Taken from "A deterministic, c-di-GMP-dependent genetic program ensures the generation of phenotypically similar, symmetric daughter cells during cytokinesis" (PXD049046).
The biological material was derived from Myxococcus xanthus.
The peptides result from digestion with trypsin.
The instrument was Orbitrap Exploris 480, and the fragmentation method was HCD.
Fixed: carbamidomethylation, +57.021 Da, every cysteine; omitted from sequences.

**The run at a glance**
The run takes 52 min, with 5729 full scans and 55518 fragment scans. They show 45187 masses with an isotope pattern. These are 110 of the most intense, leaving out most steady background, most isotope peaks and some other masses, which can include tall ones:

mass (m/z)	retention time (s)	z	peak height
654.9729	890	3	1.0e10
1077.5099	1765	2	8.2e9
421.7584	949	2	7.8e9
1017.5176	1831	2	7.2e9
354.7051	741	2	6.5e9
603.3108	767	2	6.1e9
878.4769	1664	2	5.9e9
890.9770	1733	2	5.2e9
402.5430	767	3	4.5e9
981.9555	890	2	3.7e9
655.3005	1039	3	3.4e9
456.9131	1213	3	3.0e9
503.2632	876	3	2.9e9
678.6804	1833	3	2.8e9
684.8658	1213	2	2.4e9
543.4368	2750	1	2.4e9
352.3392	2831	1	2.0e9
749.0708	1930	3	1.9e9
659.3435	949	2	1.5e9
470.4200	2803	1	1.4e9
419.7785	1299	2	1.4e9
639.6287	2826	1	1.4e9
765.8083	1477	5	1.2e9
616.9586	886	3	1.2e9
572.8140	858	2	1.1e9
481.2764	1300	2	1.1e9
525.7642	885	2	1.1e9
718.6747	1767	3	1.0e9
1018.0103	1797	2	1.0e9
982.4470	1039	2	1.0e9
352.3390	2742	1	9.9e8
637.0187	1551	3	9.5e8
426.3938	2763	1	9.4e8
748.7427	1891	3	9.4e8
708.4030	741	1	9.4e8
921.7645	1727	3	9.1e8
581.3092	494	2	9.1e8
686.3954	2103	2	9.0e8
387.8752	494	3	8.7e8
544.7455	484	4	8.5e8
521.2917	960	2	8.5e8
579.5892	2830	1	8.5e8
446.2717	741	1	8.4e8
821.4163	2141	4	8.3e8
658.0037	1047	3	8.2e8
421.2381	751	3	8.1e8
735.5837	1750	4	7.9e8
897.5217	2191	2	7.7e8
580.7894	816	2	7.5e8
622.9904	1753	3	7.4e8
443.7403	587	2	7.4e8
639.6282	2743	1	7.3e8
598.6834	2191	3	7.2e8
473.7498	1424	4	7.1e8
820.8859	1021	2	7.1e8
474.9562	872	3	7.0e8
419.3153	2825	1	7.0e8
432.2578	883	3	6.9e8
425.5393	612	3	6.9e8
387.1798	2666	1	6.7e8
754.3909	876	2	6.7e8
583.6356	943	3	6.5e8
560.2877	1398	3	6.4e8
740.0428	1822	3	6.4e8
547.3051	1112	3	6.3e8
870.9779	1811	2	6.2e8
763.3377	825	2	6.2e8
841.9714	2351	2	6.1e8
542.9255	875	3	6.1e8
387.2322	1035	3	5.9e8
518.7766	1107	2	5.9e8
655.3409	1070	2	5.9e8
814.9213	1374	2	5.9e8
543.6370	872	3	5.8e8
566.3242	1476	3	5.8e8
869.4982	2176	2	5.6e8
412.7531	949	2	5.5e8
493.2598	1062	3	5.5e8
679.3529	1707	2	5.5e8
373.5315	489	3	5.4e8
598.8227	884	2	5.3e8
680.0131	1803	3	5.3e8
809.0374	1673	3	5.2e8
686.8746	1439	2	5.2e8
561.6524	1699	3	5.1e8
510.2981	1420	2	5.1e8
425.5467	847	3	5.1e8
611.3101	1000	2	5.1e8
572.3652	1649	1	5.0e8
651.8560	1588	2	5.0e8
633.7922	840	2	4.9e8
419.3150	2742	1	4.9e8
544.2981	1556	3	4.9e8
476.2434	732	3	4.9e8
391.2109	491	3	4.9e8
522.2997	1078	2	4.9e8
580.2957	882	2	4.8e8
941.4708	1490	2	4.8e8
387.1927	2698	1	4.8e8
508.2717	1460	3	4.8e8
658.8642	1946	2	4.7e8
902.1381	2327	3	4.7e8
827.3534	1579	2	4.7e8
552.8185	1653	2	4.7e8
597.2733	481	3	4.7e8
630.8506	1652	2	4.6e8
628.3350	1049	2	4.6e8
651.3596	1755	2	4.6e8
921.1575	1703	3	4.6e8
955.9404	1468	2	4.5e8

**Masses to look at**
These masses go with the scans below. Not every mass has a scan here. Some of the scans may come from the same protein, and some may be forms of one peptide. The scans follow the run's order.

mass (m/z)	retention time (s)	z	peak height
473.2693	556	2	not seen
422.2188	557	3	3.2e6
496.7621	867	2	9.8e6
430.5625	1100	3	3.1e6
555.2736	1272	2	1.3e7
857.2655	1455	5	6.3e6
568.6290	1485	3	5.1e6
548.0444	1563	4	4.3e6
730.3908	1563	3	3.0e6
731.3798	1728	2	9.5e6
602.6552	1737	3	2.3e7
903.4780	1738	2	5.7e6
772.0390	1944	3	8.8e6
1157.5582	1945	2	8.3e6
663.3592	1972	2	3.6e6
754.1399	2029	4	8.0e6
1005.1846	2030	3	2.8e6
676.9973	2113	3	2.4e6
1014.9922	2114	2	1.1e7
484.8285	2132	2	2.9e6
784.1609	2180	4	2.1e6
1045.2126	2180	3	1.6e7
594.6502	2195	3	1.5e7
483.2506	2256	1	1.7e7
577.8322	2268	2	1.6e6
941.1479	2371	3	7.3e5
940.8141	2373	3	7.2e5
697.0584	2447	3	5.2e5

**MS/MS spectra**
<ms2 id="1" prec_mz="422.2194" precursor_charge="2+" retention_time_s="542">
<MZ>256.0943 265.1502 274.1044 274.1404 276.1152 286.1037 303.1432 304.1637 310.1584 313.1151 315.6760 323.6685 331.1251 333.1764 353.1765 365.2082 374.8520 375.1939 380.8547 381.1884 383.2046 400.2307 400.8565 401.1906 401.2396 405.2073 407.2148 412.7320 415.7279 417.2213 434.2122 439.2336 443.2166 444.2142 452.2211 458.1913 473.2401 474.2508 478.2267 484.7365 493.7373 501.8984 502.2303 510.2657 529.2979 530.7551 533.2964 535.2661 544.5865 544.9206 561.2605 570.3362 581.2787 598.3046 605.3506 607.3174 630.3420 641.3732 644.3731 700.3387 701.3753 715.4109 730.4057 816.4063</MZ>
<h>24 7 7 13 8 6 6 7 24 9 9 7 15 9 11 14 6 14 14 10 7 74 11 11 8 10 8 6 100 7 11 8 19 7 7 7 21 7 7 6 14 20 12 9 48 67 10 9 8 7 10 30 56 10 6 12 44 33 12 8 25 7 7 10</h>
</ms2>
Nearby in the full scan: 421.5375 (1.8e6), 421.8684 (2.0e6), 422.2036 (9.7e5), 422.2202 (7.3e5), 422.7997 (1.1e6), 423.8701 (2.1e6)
Top hit: SDAGIPQR
Match confidence: 98%
What each peak is: 400.23 y3 | 570.34 y5 | 641.37 y6 | 274.10 b3 | 331.13 b4 | 444.21 b5 | 383.20 y3-NH3 | 256.09 b3-H2O | 313.12 b4-H2O

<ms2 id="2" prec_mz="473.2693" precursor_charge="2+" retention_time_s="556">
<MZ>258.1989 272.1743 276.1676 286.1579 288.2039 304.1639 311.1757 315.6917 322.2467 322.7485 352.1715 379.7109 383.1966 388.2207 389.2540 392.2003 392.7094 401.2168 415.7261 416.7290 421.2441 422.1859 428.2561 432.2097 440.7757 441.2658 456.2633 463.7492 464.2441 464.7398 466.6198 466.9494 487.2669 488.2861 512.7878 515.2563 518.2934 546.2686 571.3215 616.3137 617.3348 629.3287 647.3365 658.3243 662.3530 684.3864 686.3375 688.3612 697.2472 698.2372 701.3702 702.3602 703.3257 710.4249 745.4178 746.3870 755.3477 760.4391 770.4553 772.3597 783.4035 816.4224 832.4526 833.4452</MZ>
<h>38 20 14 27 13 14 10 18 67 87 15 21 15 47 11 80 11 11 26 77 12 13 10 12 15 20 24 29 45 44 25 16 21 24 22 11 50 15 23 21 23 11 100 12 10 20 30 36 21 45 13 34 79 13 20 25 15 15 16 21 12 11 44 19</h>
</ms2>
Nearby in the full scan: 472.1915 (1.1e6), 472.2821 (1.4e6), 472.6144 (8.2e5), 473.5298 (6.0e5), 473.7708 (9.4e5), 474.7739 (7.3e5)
Top hit: LGKEEITR
Match confidence: 90%
What each peak is: 276.17 y2 | 389.25 y3 | 518.29 y4 | 647.34 y5 | 388.22 y6(2+) | 832.45 y7 | 416.73 y7(2+) | 428.26 b4 | 629.33 y5-H2O | 379.71 y6-NH3(2+)

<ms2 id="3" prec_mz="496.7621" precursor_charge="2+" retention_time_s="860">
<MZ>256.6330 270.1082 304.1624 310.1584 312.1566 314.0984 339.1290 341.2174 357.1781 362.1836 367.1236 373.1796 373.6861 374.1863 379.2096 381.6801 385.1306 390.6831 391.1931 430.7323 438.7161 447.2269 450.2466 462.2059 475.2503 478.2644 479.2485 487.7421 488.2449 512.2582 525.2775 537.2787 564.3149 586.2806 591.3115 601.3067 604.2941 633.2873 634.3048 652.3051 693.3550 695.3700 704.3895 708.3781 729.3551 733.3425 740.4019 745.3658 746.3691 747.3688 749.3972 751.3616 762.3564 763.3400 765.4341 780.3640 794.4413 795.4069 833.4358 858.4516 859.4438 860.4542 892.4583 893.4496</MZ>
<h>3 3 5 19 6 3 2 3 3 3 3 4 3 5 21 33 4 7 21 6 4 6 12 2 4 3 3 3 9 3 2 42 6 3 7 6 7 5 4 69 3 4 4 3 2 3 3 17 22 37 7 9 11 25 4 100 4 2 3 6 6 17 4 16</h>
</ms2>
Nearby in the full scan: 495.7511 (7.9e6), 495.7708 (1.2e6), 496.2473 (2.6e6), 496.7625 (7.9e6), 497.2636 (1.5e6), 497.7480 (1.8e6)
Top hit: VLQDSAFGR
Match confidence: 99%
What each peak is: 379.21 y3 | 450.25 y4 | 537.28 y5 | 652.31 y6 | 780.36 y7 | 390.68 y7(2+) | 893.45 y8 | 447.23 y8(2+) | 341.22 b3 | 362.18 y3-NH3 | 762.36 y7-H2O | 763.34 y7-NH3 | 381.68 y7-H2O(2+) | 438.72 y8-NH3(2+) | 488.24 parent-NH3(2+) | 357.18 int(LQD)

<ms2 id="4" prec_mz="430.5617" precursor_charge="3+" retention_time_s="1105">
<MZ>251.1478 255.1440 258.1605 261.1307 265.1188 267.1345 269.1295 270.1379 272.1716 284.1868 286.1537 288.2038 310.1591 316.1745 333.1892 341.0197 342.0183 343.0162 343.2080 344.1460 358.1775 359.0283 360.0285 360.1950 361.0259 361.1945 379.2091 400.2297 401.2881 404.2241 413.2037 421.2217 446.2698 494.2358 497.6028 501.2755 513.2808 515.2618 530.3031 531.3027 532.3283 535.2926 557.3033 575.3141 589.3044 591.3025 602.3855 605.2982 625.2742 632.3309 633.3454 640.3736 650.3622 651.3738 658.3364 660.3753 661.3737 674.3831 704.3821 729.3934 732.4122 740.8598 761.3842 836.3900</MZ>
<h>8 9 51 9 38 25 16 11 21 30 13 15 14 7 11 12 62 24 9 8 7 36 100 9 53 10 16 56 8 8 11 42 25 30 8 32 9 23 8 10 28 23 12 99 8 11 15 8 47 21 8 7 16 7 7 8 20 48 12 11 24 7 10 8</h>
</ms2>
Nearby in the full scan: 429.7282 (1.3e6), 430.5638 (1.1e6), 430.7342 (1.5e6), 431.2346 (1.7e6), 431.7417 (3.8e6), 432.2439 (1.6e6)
Top hit: FISTHIDSLEK
Match confidence: 90%
What each peak is: 591.30 y5 | 704.38 y6 | 421.22 y7(2+) | 515.26 y9(2+)
Looks chimeric with: WVELSAR/2 at m/z 430.74, with 286.15 b2 | 333.19 y3 | 446.27 y4 | 575.31 y5 | 674.38 y6

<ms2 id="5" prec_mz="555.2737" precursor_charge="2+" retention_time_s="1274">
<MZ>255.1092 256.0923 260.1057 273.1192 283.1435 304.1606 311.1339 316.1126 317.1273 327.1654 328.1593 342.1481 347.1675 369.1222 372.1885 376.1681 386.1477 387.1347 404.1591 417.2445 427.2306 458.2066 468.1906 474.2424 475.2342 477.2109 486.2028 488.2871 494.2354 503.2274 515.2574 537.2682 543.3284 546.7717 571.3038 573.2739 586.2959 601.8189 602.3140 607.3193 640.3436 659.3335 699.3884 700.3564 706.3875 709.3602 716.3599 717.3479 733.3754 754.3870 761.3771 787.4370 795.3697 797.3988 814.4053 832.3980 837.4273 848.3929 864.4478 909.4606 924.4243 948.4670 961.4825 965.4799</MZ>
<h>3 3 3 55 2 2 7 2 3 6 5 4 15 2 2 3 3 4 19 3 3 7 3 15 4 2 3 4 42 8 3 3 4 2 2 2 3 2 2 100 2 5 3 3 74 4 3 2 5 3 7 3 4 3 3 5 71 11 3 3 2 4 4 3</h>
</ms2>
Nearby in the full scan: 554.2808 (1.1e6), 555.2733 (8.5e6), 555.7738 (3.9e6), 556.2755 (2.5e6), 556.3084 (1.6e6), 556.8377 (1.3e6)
Top hit: SGQMVLFDGR
Match confidence: 99%
What each peak is: 347.17 y3 | 494.24 y4 | 607.32 y5 | 304.16 y5(2+) | 706.39 y6 | 837.43 y7 | 965.48 y8 | 273.12 b3 | 404.16 b4 | 503.23 b5 | 477.21 y4-NH3 | 948.47 y8-NH3 | 474.24 y8-H2O(2+) | 255.11 b3-H2O | 256.09 b3-NH3 | 386.15 b4-H2O | 387.13 b4-NH3 | 486.20 b5-NH3 | 475.23 a5 | 260.11 int(QM) | 317.13 int(GQM)

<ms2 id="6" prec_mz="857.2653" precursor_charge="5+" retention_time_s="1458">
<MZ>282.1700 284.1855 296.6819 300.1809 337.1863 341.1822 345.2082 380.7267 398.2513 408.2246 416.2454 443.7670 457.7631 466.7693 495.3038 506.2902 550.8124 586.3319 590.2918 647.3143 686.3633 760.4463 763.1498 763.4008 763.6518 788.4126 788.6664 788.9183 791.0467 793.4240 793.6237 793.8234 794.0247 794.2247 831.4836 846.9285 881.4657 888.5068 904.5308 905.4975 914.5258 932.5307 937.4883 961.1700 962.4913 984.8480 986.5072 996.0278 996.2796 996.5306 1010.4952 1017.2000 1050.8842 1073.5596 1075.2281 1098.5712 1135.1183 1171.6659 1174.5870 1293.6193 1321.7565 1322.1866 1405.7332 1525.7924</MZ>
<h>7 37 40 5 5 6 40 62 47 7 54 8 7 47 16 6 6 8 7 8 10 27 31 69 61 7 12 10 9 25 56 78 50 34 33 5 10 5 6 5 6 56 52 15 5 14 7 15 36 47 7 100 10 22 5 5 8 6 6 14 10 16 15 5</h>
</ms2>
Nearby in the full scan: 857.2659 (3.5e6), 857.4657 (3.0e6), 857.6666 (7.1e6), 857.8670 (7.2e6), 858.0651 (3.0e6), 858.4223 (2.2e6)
Top hit: none found

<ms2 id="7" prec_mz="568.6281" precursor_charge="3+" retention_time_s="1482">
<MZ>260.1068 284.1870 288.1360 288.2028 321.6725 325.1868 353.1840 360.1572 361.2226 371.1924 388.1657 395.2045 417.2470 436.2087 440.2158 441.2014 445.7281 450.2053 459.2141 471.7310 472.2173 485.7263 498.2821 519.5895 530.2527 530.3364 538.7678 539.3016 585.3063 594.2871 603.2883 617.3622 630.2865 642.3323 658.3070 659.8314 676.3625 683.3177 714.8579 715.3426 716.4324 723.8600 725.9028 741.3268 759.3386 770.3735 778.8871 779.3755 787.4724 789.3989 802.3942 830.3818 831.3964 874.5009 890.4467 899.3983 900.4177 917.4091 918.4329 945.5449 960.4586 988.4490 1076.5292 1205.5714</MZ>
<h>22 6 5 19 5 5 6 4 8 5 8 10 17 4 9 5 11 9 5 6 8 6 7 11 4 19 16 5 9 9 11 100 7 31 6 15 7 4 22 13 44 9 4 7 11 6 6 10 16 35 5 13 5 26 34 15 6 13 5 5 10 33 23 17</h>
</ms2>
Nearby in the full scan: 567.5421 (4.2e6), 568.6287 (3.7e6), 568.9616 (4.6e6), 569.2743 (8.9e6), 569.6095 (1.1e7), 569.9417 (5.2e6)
Top hit: ADREWTASAVSLELR
Match confidence: 99%
What each peak is: 288.20 y2 | 417.25 y3 | 530.34 y4 | 617.36 y5 | 716.43 y6 | 787.47 y7 | 874.50 y8 | 945.54 y9 | 472.22 b4 | 658.31 b5 | 759.34 b6 | 830.38 b7 | 917.41 b8 | 459.21 b8(2+) | 988.45 b9 | 741.33 b6-H2O | 899.40 b8-H2O | 450.21 b8-H2O(2+) | 485.73 b9-H2O(2+) | 960.46 a9 | 288.14 int(WT)

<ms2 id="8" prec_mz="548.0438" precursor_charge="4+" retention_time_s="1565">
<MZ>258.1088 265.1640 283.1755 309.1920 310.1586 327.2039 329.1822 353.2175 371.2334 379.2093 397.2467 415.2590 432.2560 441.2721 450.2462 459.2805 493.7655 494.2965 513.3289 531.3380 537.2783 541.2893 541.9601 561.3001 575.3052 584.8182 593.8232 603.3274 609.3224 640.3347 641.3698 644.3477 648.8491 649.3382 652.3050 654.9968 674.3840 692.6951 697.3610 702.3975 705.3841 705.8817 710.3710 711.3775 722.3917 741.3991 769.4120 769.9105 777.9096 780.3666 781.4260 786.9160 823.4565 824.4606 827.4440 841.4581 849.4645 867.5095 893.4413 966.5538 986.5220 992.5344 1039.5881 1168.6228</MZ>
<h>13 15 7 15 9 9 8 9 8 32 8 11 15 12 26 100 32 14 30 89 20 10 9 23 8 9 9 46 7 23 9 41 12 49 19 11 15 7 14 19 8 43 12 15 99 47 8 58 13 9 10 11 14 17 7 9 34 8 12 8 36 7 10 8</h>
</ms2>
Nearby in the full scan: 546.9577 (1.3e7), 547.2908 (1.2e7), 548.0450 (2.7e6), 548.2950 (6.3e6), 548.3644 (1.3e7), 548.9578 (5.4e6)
Relative to scan 3, the neutral mass is about 1196.64 Da heavier. Shared peaks include scan 3's y3, y4, y5, y6, y7 and y8.
Top hit: LLKDQNDEIKVLQDSAFGR
Match confidence: 90%
What each peak is: 379.21 y3 | 450.25 y4 | 537.28 y5 | 652.31 y6 | 780.37 y7 | 893.44 y8 | 655.00 y17(3+) | 692.70 y18(3+)
Looks chimeric with: TGAIEESKLTDFLSK/3 at m/z 546.96, with 494.30 y4 | 609.32 y5 | 710.37 y6 | 823.46 y7

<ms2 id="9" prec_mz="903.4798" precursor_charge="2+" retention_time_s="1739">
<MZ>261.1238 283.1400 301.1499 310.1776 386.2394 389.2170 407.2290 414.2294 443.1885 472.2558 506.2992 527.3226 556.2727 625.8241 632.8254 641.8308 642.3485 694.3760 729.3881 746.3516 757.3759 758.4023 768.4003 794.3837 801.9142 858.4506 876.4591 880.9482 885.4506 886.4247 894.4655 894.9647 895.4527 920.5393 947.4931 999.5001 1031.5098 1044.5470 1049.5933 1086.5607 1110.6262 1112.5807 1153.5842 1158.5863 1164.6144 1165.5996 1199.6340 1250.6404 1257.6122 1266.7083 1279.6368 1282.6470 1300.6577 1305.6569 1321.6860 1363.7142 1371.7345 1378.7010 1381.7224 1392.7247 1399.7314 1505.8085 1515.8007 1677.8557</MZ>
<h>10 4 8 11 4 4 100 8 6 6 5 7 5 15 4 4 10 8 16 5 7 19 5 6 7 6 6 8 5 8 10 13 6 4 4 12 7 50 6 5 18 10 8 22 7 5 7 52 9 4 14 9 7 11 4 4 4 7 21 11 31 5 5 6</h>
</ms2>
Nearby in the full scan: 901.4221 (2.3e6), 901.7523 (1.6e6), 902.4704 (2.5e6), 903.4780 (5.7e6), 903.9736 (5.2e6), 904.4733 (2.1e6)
Top hit: KGDILDDELLSTVPYK
Match confidence: 99%
What each peak is: 310.18 y2 | 407.23 y3 | 506.30 y4 | 694.38 y6 | 920.54 y8 | 1049.59 y9 | 1164.61 y10 | 1279.64 y11 | 1392.72 y12 | 1505.81 y13 | 1677.86 y15 | 301.15 b3 | 414.23 b4 | 527.32 b5 | 642.35 b6 | 757.38 b7 | 886.42 b8 | 999.50 b9 | 1112.58 b10 | 1199.63 b11 | 1300.66 b12 | 1399.73 b13 | 389.22 y3-H2O | 801.91 y14-H2O(2+) | 283.14 b3-H2O | 1282.65 b12-H2O | 641.83 b12-H2O(2+) | 1381.72 b13-H2O | 386.24 a4 | 1371.73 a13 | 894.47 parent-H2O(2+) | 894.96 parent-NH3(2+) | 261.12 int(PY)

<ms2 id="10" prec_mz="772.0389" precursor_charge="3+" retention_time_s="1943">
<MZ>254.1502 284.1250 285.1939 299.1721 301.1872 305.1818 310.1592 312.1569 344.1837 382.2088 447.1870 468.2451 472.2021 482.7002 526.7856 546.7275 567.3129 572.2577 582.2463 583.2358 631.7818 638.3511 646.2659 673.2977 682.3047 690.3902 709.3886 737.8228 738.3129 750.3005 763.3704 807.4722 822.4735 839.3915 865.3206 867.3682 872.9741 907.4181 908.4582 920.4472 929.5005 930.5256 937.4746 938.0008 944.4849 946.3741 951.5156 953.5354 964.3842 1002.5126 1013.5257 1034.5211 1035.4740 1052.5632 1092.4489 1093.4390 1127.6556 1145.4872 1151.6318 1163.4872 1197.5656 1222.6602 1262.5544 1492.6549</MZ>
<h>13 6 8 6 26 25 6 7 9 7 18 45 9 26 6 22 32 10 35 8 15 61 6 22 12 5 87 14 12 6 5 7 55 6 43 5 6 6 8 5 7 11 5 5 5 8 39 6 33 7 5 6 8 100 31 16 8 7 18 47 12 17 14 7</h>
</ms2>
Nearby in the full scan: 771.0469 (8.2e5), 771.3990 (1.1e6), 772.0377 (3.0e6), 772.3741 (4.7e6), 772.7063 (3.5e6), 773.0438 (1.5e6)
Top hit: YGPESSEDVQAVTELAAVYSAK
Match confidence: 99%
What each peak is: 305.18 y3 | 468.25 y4 | 567.31 y5 | 638.35 y6 | 709.39 y7 | 822.47 y8 | 951.52 y9 | 1052.56 y10 | 526.79 y10(2+) | 1151.63 y11 | 1222.66 y12 | 447.19 b4 | 750.30 b7 | 865.32 b8 | 964.38 b9 | 1092.45 b10 | 1163.49 b11 | 1262.55 b12 | 1492.65 b14 | 946.37 b9-H2O | 284.13 int(GPE) | 299.17 int(VQA) | 344.18 int(TEL) | 472.20 int(EDVQ)

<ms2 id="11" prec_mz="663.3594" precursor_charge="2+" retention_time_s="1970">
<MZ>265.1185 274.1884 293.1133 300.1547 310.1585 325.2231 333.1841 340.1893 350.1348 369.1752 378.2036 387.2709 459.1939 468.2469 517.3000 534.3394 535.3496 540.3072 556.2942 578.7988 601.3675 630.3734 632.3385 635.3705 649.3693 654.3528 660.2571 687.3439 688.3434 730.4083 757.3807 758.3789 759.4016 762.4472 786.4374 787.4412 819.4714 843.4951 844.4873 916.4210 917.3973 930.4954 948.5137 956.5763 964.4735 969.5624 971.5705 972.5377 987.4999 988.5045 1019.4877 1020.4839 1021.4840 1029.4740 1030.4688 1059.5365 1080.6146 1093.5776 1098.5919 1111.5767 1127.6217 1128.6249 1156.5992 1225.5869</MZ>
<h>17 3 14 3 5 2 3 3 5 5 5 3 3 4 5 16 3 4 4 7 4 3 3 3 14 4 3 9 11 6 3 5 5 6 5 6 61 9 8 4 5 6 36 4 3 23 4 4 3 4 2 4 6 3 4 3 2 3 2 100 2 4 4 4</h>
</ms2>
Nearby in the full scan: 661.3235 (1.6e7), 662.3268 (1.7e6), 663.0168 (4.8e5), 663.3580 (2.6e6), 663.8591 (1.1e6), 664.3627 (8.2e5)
Top hit: TIYEGLDFLVR
Match confidence: 99%
What each peak is: 274.19 y2 | 387.27 y3 | 534.34 y4 | 649.37 y5 | 762.45 y6 | 819.47 y7 | 948.51 y8 | 1111.58 y9 | 556.29 y9(2+) | 378.20 b3 | 632.34 y5-NH3 | 930.50 y8-H2O | 1093.58 y9-H2O | 654.35 parent-H2O(2+) | 265.12 int(YE-CO) | 293.11 int(YE) | 300.15 int(EGL) | 350.13 int(YEG)

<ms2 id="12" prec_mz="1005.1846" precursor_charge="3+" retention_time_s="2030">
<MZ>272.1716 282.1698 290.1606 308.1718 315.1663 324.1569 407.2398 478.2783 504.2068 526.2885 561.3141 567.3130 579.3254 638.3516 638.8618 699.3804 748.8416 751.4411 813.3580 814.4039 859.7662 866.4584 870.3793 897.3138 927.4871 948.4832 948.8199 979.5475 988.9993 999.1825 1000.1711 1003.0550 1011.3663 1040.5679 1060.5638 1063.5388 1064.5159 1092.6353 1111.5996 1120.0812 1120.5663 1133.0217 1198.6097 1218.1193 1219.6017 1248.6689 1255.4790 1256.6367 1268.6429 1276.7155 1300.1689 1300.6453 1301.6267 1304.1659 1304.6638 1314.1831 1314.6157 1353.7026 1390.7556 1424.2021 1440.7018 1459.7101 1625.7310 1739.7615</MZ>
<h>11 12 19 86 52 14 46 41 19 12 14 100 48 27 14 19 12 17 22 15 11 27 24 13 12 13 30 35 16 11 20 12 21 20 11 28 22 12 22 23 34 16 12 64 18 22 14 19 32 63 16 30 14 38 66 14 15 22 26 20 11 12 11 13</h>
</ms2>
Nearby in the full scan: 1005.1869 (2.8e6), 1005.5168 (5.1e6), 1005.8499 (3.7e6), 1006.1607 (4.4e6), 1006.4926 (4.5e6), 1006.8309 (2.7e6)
Top hit: GIHVATPVFDGAQETEIHALLDEGQLPR
Match confidence: 90%
What each peak is: 272.17 y2 | 699.38 y6 | 814.40 y7 | 927.49 y8 | 1040.57 y9 | 1111.60 y10 | 1248.67 y11 | 989.00 y18(2+) | 1218.12 y22(2+) | 1268.64 y23(2+) | 1304.17 y24(2+) | 1353.70 y25(2+) | 948.48 y26(3+) | 308.17 b3 | 407.24 b4 | 478.28 b5 | 579.33 b6 | 290.16 b6(2+) | 561.31 b6-H2O | 999.18 parent-H2O(3+) | 948.82 y26(3+) iso1 | 1304.66 y24(2+) iso1

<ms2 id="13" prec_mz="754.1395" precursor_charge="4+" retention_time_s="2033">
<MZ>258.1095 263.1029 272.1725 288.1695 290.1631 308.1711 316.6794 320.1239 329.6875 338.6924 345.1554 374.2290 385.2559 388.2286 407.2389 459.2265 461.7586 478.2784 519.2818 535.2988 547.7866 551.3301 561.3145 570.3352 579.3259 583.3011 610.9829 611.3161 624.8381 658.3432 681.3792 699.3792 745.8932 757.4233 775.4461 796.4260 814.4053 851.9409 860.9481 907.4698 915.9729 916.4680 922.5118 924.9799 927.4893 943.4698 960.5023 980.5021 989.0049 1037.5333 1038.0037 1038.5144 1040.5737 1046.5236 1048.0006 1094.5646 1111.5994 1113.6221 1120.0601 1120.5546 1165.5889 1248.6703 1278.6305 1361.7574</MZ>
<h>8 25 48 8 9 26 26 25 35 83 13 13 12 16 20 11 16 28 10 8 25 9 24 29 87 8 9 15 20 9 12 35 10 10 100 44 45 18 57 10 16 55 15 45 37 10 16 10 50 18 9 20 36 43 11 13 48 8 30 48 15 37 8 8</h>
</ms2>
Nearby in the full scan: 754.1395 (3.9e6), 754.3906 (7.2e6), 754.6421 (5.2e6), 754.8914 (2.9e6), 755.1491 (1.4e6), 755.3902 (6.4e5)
The same neutral mass as scan 12, at another charge and at about the same time. The peaks in common include scan 12's y2, y6, y7, y8, y9, y10, y11 and y18(2+).
Top hit: GIHVATPVFDGAQETEIHALLDEGQLPR
Match confidence: 99%
What each peak is: 272.17 y2 | 385.26 y3 | 570.34 y5 | 699.38 y6 | 814.41 y7 | 927.49 y8 | 1040.57 y9 | 1111.60 y10 | 1248.67 y11 | 624.84 y11(2+) | 1361.76 y12 | 681.38 y12(2+) | 745.89 y13(2+) | 796.43 y14(2+) | 860.95 y15(2+) | 924.98 y16(2+) | 960.50 y17(2+) | 989.00 y18(2+) | 1046.52 y19(2+) | 1120.06 y20(2+) | 308.17 b3 | 407.24 b4 | 478.28 b5 | 579.33 b6 | 290.16 b6(2+) | 338.69 b7(2+) | 775.45 b8 | 388.23 b8(2+) | 922.51 b9 | 461.76 b9(2+) | 1037.53 b10 | 519.28 b10(2+) | 1094.56 b11 | 547.79 b11(2+) | 1165.59 b12 | 583.30 b12(2+) | 851.94 y15-H2O(2+) | 915.97 y16-H2O(2+) | 916.47 y16-NH3(2+) | 980.50 y18-NH3(2+) | 1038.00 y19-NH3(2+) | 561.31 b6-H2O | 329.69 b7-H2O(2+) | 757.42 b8-H2O | 943.47 b18-NH3(2+) | 551.33 a6 | 258.11 int(QE) | 263.10 int(FD) | 320.12 int(FDG) | 459.23 int(PVFD) | 1038.51 y19-NH3(2+) iso1 | 1120.55 y20(2+) iso1

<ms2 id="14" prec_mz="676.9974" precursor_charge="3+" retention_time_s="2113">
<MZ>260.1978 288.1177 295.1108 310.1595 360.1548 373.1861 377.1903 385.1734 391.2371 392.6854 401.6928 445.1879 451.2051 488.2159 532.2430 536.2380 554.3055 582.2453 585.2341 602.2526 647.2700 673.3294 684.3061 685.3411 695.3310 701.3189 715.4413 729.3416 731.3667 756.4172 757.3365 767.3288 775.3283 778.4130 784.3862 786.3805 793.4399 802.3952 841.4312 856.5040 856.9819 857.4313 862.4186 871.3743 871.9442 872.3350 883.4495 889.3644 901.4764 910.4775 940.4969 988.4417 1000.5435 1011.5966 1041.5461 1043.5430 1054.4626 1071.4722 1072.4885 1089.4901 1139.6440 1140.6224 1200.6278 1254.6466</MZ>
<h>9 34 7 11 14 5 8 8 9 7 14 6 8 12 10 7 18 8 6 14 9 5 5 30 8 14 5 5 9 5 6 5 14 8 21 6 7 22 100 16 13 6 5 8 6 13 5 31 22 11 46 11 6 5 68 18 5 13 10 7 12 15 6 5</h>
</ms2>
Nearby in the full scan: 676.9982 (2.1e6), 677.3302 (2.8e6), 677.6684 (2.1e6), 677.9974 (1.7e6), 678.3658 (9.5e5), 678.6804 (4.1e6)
Top hit: TGEPFDQNVTVGVMYMLK
Match confidence: 99%
What each peak is: 260.20 y2 | 391.24 y3 | 554.31 y4 | 685.34 y5 | 841.43 y7 | 940.50 y8 | 1041.55 y9 | 1140.62 y10 | 1254.65 y11 | 288.12 b3 | 385.17 b4 | 532.24 b5 | 647.27 b6 | 775.33 b7 | 889.36 b8 | 988.44 b9 | 1089.49 b10 | 862.42 y15-H2O(2+) | 871.37 b8-H2O | 872.34 b8-NH3 | 1071.47 b10-H2O | 295.11 int(MY) | 360.15 int(PFD) | 451.21 int(GVMY) | 488.22 int(PFDQ)

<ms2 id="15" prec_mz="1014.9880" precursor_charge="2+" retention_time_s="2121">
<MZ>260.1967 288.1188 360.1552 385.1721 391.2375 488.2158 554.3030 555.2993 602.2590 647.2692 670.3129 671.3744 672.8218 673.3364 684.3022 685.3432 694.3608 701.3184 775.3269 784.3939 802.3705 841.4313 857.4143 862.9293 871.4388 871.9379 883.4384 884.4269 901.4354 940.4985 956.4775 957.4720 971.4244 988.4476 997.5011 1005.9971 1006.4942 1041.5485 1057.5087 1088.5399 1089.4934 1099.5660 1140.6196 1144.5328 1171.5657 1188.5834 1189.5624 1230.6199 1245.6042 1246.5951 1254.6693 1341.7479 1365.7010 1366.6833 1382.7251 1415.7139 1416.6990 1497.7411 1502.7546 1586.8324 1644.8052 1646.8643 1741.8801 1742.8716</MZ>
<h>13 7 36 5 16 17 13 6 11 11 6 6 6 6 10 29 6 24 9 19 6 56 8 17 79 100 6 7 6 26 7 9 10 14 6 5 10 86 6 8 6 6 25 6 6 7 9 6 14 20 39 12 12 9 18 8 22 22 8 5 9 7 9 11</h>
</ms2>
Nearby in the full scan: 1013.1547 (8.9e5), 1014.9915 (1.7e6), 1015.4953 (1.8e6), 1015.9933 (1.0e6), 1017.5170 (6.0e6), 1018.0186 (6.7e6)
Same neutral mass as scan 14, at another charge and at about the same time. Shared peaks include that scan's y3, y4, y5, y7, y8, y9, y10 and y11.
Top hit: TGEPFDQNVTVGVMYMLK
Match confidence: 99%
What each peak is: 260.20 y2 | 391.24 y3 | 554.30 y4 | 685.34 y5 | 841.43 y7 | 940.50 y8 | 1041.55 y9 | 1140.62 y10 | 1254.67 y11 | 1382.73 y12 | 1497.74 y13 | 1644.81 y14 | 1741.88 y15 | 871.44 y15(2+) | 288.12 b3 | 385.17 b4 | 647.27 b6 | 775.33 b7 | 988.45 b9 | 1089.49 b10 | 1365.70 y12-NH3 | 862.93 y15-NH3(2+) | 971.42 b9-NH3 | 1006.00 parent-H2O(2+) | 1006.49 parent-NH3(2+) | 360.16 int(PFD) | 488.22 int(PFDQ) | 602.26 int(PFDQN) | 871.94 y15(2+) iso1 | 1742.87 y15 iso1

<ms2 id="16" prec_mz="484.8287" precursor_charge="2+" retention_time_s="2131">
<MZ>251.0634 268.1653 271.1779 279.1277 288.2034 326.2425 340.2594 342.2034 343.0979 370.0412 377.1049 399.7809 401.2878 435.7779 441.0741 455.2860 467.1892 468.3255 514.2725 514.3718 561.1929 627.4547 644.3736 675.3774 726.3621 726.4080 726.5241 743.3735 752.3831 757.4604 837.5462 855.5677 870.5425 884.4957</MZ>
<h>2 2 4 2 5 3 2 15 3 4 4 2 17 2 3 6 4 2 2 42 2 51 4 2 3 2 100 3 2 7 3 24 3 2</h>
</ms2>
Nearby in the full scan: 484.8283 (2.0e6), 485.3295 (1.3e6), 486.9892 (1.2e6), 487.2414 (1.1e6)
Top hit: LEVLLLLR
Match confidence: 99%
What each peak is: 288.20 y2 | 401.29 y3 | 514.37 y4 | 627.45 y5 | 726.52 y6 | 855.57 y7 | 342.20 b3 | 455.29 b4 | 271.18 y2-NH3 | 326.24 int(VLL) | 340.26 int(LLL)

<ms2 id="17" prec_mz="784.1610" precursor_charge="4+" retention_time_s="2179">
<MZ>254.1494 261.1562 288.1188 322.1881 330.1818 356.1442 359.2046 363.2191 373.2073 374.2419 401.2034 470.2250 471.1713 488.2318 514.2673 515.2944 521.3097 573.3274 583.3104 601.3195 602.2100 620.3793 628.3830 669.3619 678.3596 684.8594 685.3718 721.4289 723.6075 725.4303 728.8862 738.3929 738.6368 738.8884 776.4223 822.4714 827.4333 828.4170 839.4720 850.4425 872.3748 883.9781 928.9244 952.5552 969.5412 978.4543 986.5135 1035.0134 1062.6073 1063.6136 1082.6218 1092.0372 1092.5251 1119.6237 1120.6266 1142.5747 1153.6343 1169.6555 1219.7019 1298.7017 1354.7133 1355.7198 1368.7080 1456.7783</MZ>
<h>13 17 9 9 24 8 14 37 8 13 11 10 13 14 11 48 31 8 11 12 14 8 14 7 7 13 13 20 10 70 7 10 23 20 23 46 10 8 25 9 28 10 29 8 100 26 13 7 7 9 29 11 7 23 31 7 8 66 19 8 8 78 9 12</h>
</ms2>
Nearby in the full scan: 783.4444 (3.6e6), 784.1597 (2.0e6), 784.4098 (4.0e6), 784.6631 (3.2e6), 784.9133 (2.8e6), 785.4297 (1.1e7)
Top hit: ILPEEDMPYLEDGRPVDIVLNPLGVPSR
Match confidence: 90%
What each peak is: 359.20 y3 | 515.29 y5 | 628.38 y6 | 725.43 y7 | 363.22 y7(2+) | 839.47 y8 | 952.56 y9 | 1153.63 y21(2+)

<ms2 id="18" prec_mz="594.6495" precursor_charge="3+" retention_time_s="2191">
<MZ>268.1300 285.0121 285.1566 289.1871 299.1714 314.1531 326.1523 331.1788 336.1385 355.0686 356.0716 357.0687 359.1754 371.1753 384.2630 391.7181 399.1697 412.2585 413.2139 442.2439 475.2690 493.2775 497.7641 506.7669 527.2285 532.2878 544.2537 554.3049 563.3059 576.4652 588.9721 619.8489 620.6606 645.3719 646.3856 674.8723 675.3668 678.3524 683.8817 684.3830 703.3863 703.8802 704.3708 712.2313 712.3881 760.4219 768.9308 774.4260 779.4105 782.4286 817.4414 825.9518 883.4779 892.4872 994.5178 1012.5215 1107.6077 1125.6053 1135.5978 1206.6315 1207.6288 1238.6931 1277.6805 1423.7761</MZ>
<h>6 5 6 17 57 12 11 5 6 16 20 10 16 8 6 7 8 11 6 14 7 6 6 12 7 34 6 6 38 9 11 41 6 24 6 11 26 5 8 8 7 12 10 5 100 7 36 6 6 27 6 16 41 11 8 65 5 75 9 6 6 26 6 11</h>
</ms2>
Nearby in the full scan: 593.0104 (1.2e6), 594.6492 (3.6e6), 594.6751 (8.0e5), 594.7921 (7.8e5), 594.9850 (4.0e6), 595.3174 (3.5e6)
Top hit: MNIGQILETHLGWAAK
Match confidence: 99%
What each peak is: 289.19 y3 | 475.27 y4 | 532.29 y5 | 645.37 y6 | 782.43 y7 | 391.72 y7(2+) | 883.48 y8 | 442.24 y8(2+) | 1012.52 y9 | 506.77 y9(2+) | 1125.61 y10 | 563.31 y10(2+) | 1238.69 y11 | 619.85 y11(2+) | 683.88 y12(2+) | 1423.78 y13 | 712.39 y13(2+) | 768.93 y14(2+) | 825.95 y15(2+) | 359.18 b3 | 544.25 b5 | 994.52 y9-H2O | 497.76 y9-H2O(2+) | 554.30 y10-H2O(2+) | 674.87 y12-H2O(2+) | 675.37 y12-NH3(2+) | 703.39 y13-H2O(2+) | 703.88 y13-NH3(2+) | 760.42 y14-NH3(2+) | 817.44 y15-NH3(2+) | 399.17 b4-NH3 | 527.23 b5-NH3 | 331.18 a3 | 588.97 parent-NH3(3+) | 285.16 int(NIG) | 299.17 int(IGQ) | 412.26 int(IGQI) | 413.21 int(NIGQ) | 684.38 y12(2+) iso1

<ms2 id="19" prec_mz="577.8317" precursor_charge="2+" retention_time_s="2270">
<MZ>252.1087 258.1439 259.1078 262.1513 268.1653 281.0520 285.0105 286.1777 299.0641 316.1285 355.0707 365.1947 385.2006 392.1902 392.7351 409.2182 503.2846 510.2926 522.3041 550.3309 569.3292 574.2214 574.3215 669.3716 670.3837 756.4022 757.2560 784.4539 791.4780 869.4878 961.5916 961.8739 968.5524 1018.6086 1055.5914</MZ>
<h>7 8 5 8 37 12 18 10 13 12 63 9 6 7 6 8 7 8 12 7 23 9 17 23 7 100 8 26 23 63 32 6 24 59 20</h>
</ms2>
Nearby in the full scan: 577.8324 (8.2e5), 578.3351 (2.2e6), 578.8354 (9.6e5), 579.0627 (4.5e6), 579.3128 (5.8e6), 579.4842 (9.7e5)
Top hit: VSVISFIFSR
Match confidence: 99%
What each peak is: 262.15 y2 | 409.22 y3 | 522.30 y4 | 669.37 y5 | 756.40 y6 | 869.49 y7 | 968.55 y8 | 1055.59 y9 | 286.18 b3 | 392.19 y3-NH3 | 268.17 b3-H2O

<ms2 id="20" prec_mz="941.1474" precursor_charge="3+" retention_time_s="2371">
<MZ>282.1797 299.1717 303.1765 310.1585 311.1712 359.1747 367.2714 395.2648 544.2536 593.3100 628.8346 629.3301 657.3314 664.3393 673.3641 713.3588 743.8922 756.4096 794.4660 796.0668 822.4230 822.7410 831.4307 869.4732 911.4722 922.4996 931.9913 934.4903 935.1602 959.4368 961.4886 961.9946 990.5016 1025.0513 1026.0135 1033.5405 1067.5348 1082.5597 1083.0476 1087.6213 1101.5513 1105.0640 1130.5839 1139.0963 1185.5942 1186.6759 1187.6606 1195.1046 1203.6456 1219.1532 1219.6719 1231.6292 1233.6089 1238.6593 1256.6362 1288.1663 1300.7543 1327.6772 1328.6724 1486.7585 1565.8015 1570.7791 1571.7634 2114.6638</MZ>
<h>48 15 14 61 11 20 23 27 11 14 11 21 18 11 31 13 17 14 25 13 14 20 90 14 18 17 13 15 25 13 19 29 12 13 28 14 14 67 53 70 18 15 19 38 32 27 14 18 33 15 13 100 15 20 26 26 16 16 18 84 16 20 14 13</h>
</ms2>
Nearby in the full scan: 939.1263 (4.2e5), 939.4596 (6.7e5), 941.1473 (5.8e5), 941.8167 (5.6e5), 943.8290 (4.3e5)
Top hit: MNIGQILETHLGWAAK[+226.0776]GTGEALQR with an M+1 precursor
Match confidence: 90%
What each peak is: 303.18 y2 | 673.36 y6 | 831.43 y8 | 1185.59 y9 | 593.31 y9(2+) | 1256.64 y10 | 628.83 y10(2+) | 1327.68 y11 | 664.34 y11(2+) | 1570.78 y13 | 961.49 y16(2+) | 1026.01 y17(2+) | 1082.56 y18(2+) | 1139.10 y19(2+) | 1231.63 y21(2+) | 1288.17 y22(2+) | 359.17 b3 | 544.25 b5 | 657.33 b6 | 756.41 y7-H2O | 1130.58 y19-NH3(2+) | 1233.61 b11-NH3 | 299.17 int(IGQ) | 961.99 y16(2+) iso1 | 1328.67 y11 iso1

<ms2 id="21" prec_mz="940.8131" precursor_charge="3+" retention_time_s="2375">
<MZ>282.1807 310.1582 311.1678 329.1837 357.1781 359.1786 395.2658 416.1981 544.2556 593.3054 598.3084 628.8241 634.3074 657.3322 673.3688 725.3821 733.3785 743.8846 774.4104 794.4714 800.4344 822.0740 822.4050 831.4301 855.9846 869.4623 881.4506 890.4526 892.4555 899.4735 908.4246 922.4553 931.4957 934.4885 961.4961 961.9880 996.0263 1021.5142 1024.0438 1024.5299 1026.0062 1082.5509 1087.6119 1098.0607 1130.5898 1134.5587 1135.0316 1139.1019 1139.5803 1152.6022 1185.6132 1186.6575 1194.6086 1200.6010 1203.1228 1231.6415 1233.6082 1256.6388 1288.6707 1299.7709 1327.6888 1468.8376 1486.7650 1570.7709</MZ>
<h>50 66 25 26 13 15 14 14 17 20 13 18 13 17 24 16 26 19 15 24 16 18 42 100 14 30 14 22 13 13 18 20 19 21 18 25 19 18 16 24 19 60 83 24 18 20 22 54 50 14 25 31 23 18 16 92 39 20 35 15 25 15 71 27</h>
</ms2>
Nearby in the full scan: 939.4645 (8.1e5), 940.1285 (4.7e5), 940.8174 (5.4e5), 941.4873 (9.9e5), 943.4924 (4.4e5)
Against scan 18, the neutral mass is about 1038.49 Da heavier. The peaks in common include that scan's b3 and b5. Moved by the same mass, divided by the ion's charge: scan 18's y3 to 1327.69 (y11 here), y5 to 1570.77 (y13 here), y8(2+) to 961.50 (y16(2+) here), y9(2+) to 1026.01 (y17(2+) here), y10(2+) to 1082.55 (y18(2+) here).
Top hit: MNIGQILETHLGWAAK[+226.0776]GTGEALQR
Match confidence: 90%
What each peak is: 673.37 y6 | 774.41 y7 | 831.43 y8 | 1185.61 y9 | 593.31 y9(2+) | 1256.64 y10 | 628.82 y10(2+) | 1327.69 y11 | 1570.77 y13 | 961.50 y16(2+) | 1026.01 y17(2+) | 1082.55 y18(2+) | 1139.10 y19(2+) | 1203.12 y20(2+) | 1231.64 y21(2+) | 359.18 b3 | 416.20 b4 | 544.26 b5 | 657.33 b6 | 899.47 b8 | 1130.59 y19-NH3(2+) | 1194.61 y20-NH3(2+) | 881.45 b8-H2O | 1233.61 b11-NH3

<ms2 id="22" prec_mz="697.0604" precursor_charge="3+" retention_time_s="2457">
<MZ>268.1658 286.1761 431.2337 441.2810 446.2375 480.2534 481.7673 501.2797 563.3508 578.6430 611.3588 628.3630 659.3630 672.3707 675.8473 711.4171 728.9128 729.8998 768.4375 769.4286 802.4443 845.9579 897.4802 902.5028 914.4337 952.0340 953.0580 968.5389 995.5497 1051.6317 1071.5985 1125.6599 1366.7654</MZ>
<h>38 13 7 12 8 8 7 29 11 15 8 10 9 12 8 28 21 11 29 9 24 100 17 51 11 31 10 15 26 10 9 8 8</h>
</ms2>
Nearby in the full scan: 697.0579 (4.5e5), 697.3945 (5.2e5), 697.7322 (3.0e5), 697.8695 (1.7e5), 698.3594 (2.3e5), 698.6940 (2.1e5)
Top hit: VSVISFIFSRPLDK[+226.0776]VR
Match confidence: 85%
Runners-up: anything else, 15%
What each peak is: 628.36 y3 | 672.37 y9(2+) | 728.91 y10(2+) | 802.44 y11(2+) | 845.96 y12(2+) | 902.50 y13(2+) | 952.03 y14(2+) | 995.55 y15(2+) | 286.18 b3 | 268.17 b3-H2O

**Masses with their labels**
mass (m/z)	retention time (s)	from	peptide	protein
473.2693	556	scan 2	LGKEEITR	rpoB
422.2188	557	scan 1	SDAGIPQR	Uncharacterized protein (Q1DED9)
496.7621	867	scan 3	VLQDSAFGR	rpoB
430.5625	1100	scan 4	FISTHIDSLEK	Uncharacterized protein (Q1DED9)
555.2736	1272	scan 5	SGQMVLFDGR	rpoB
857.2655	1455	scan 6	not assigned	-
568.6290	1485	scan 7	ADREWTASAVSLELR	Uncharacterized protein (Q1DED9)
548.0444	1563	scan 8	LLKDQNDEIKVLQDSAFGR	rpoB
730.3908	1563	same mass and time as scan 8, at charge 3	LLKDQNDEIKVLQDSAFGR	rpoB
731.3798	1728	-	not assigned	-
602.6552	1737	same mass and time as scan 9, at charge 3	KGDILDDELLSTVPYK	rpoB
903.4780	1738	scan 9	KGDILDDELLSTVPYK	rpoB
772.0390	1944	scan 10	YGPESSEDVQAVTELAAVYSAK	Uncharacterized protein (Q1DED9)
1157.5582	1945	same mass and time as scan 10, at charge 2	YGPESSEDVQAVTELAAVYSAK	Uncharacterized protein (Q1DED9)
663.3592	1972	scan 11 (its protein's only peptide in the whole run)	TIYEGLDFLVR	Probable ATP-binding protein YbiT (A0AAE6FVE9) (rests on one peptide)
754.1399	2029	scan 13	GIHVATPVFDGAQETEIHALLDEGQLPR	rpoB
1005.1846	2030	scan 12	GIHVATPVFDGAQETEIHALLDEGQLPR	rpoB
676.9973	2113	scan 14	TGEPFDQNVTVGVMYMLK	rpoB
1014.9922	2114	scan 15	TGEPFDQNVTVGVMYMLK	rpoB
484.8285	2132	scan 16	LEVLLLLR	Uncharacterized protein (Q1DED9)
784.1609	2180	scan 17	ILPEEDMPYLEDGRPVDIVLNPLGVPSR	rpoB
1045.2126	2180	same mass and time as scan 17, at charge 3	ILPEEDMPYLEDGRPVDIVLNPLGVPSR	rpoB
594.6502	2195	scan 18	MNIGQILETHLGWAAK	rpoB
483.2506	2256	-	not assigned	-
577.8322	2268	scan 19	VSVISFIFSR	Uncharacterized protein (Q1DED9)
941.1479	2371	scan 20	MNIGQILETHLGWAAK[+226.0776]GTGEALQR with an M+1 precursor	rpoB
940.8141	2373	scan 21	MNIGQILETHLGWAAK[+226.0776]GTGEALQR	rpoB
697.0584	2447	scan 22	VSVISFIFSRPLDK[+226.0776]VR	Uncharacterized protein (Q1DED9)

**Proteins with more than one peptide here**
- Scans 1, 4, 7, 10, 16, 19 and 22: 7 peptides of Uncharacterized protein (MXAN_0716, Q1DED9). These scans cover residues 2-9, 13-31, 34-48, 79-100 and 102-117 of its 133 residues.
- Scans 2, 3, 5, 8, 9, 12, 13, 14, 15, 17, 18, 20 and 21: 10 peptides of DNA-directed RNA polymerase subunit beta (rpoB, Q1D7U3). These scans cover residues 868-875, 979-997, 1022-1037, 1120-1171 and 1217-1272 of its 1408 residues.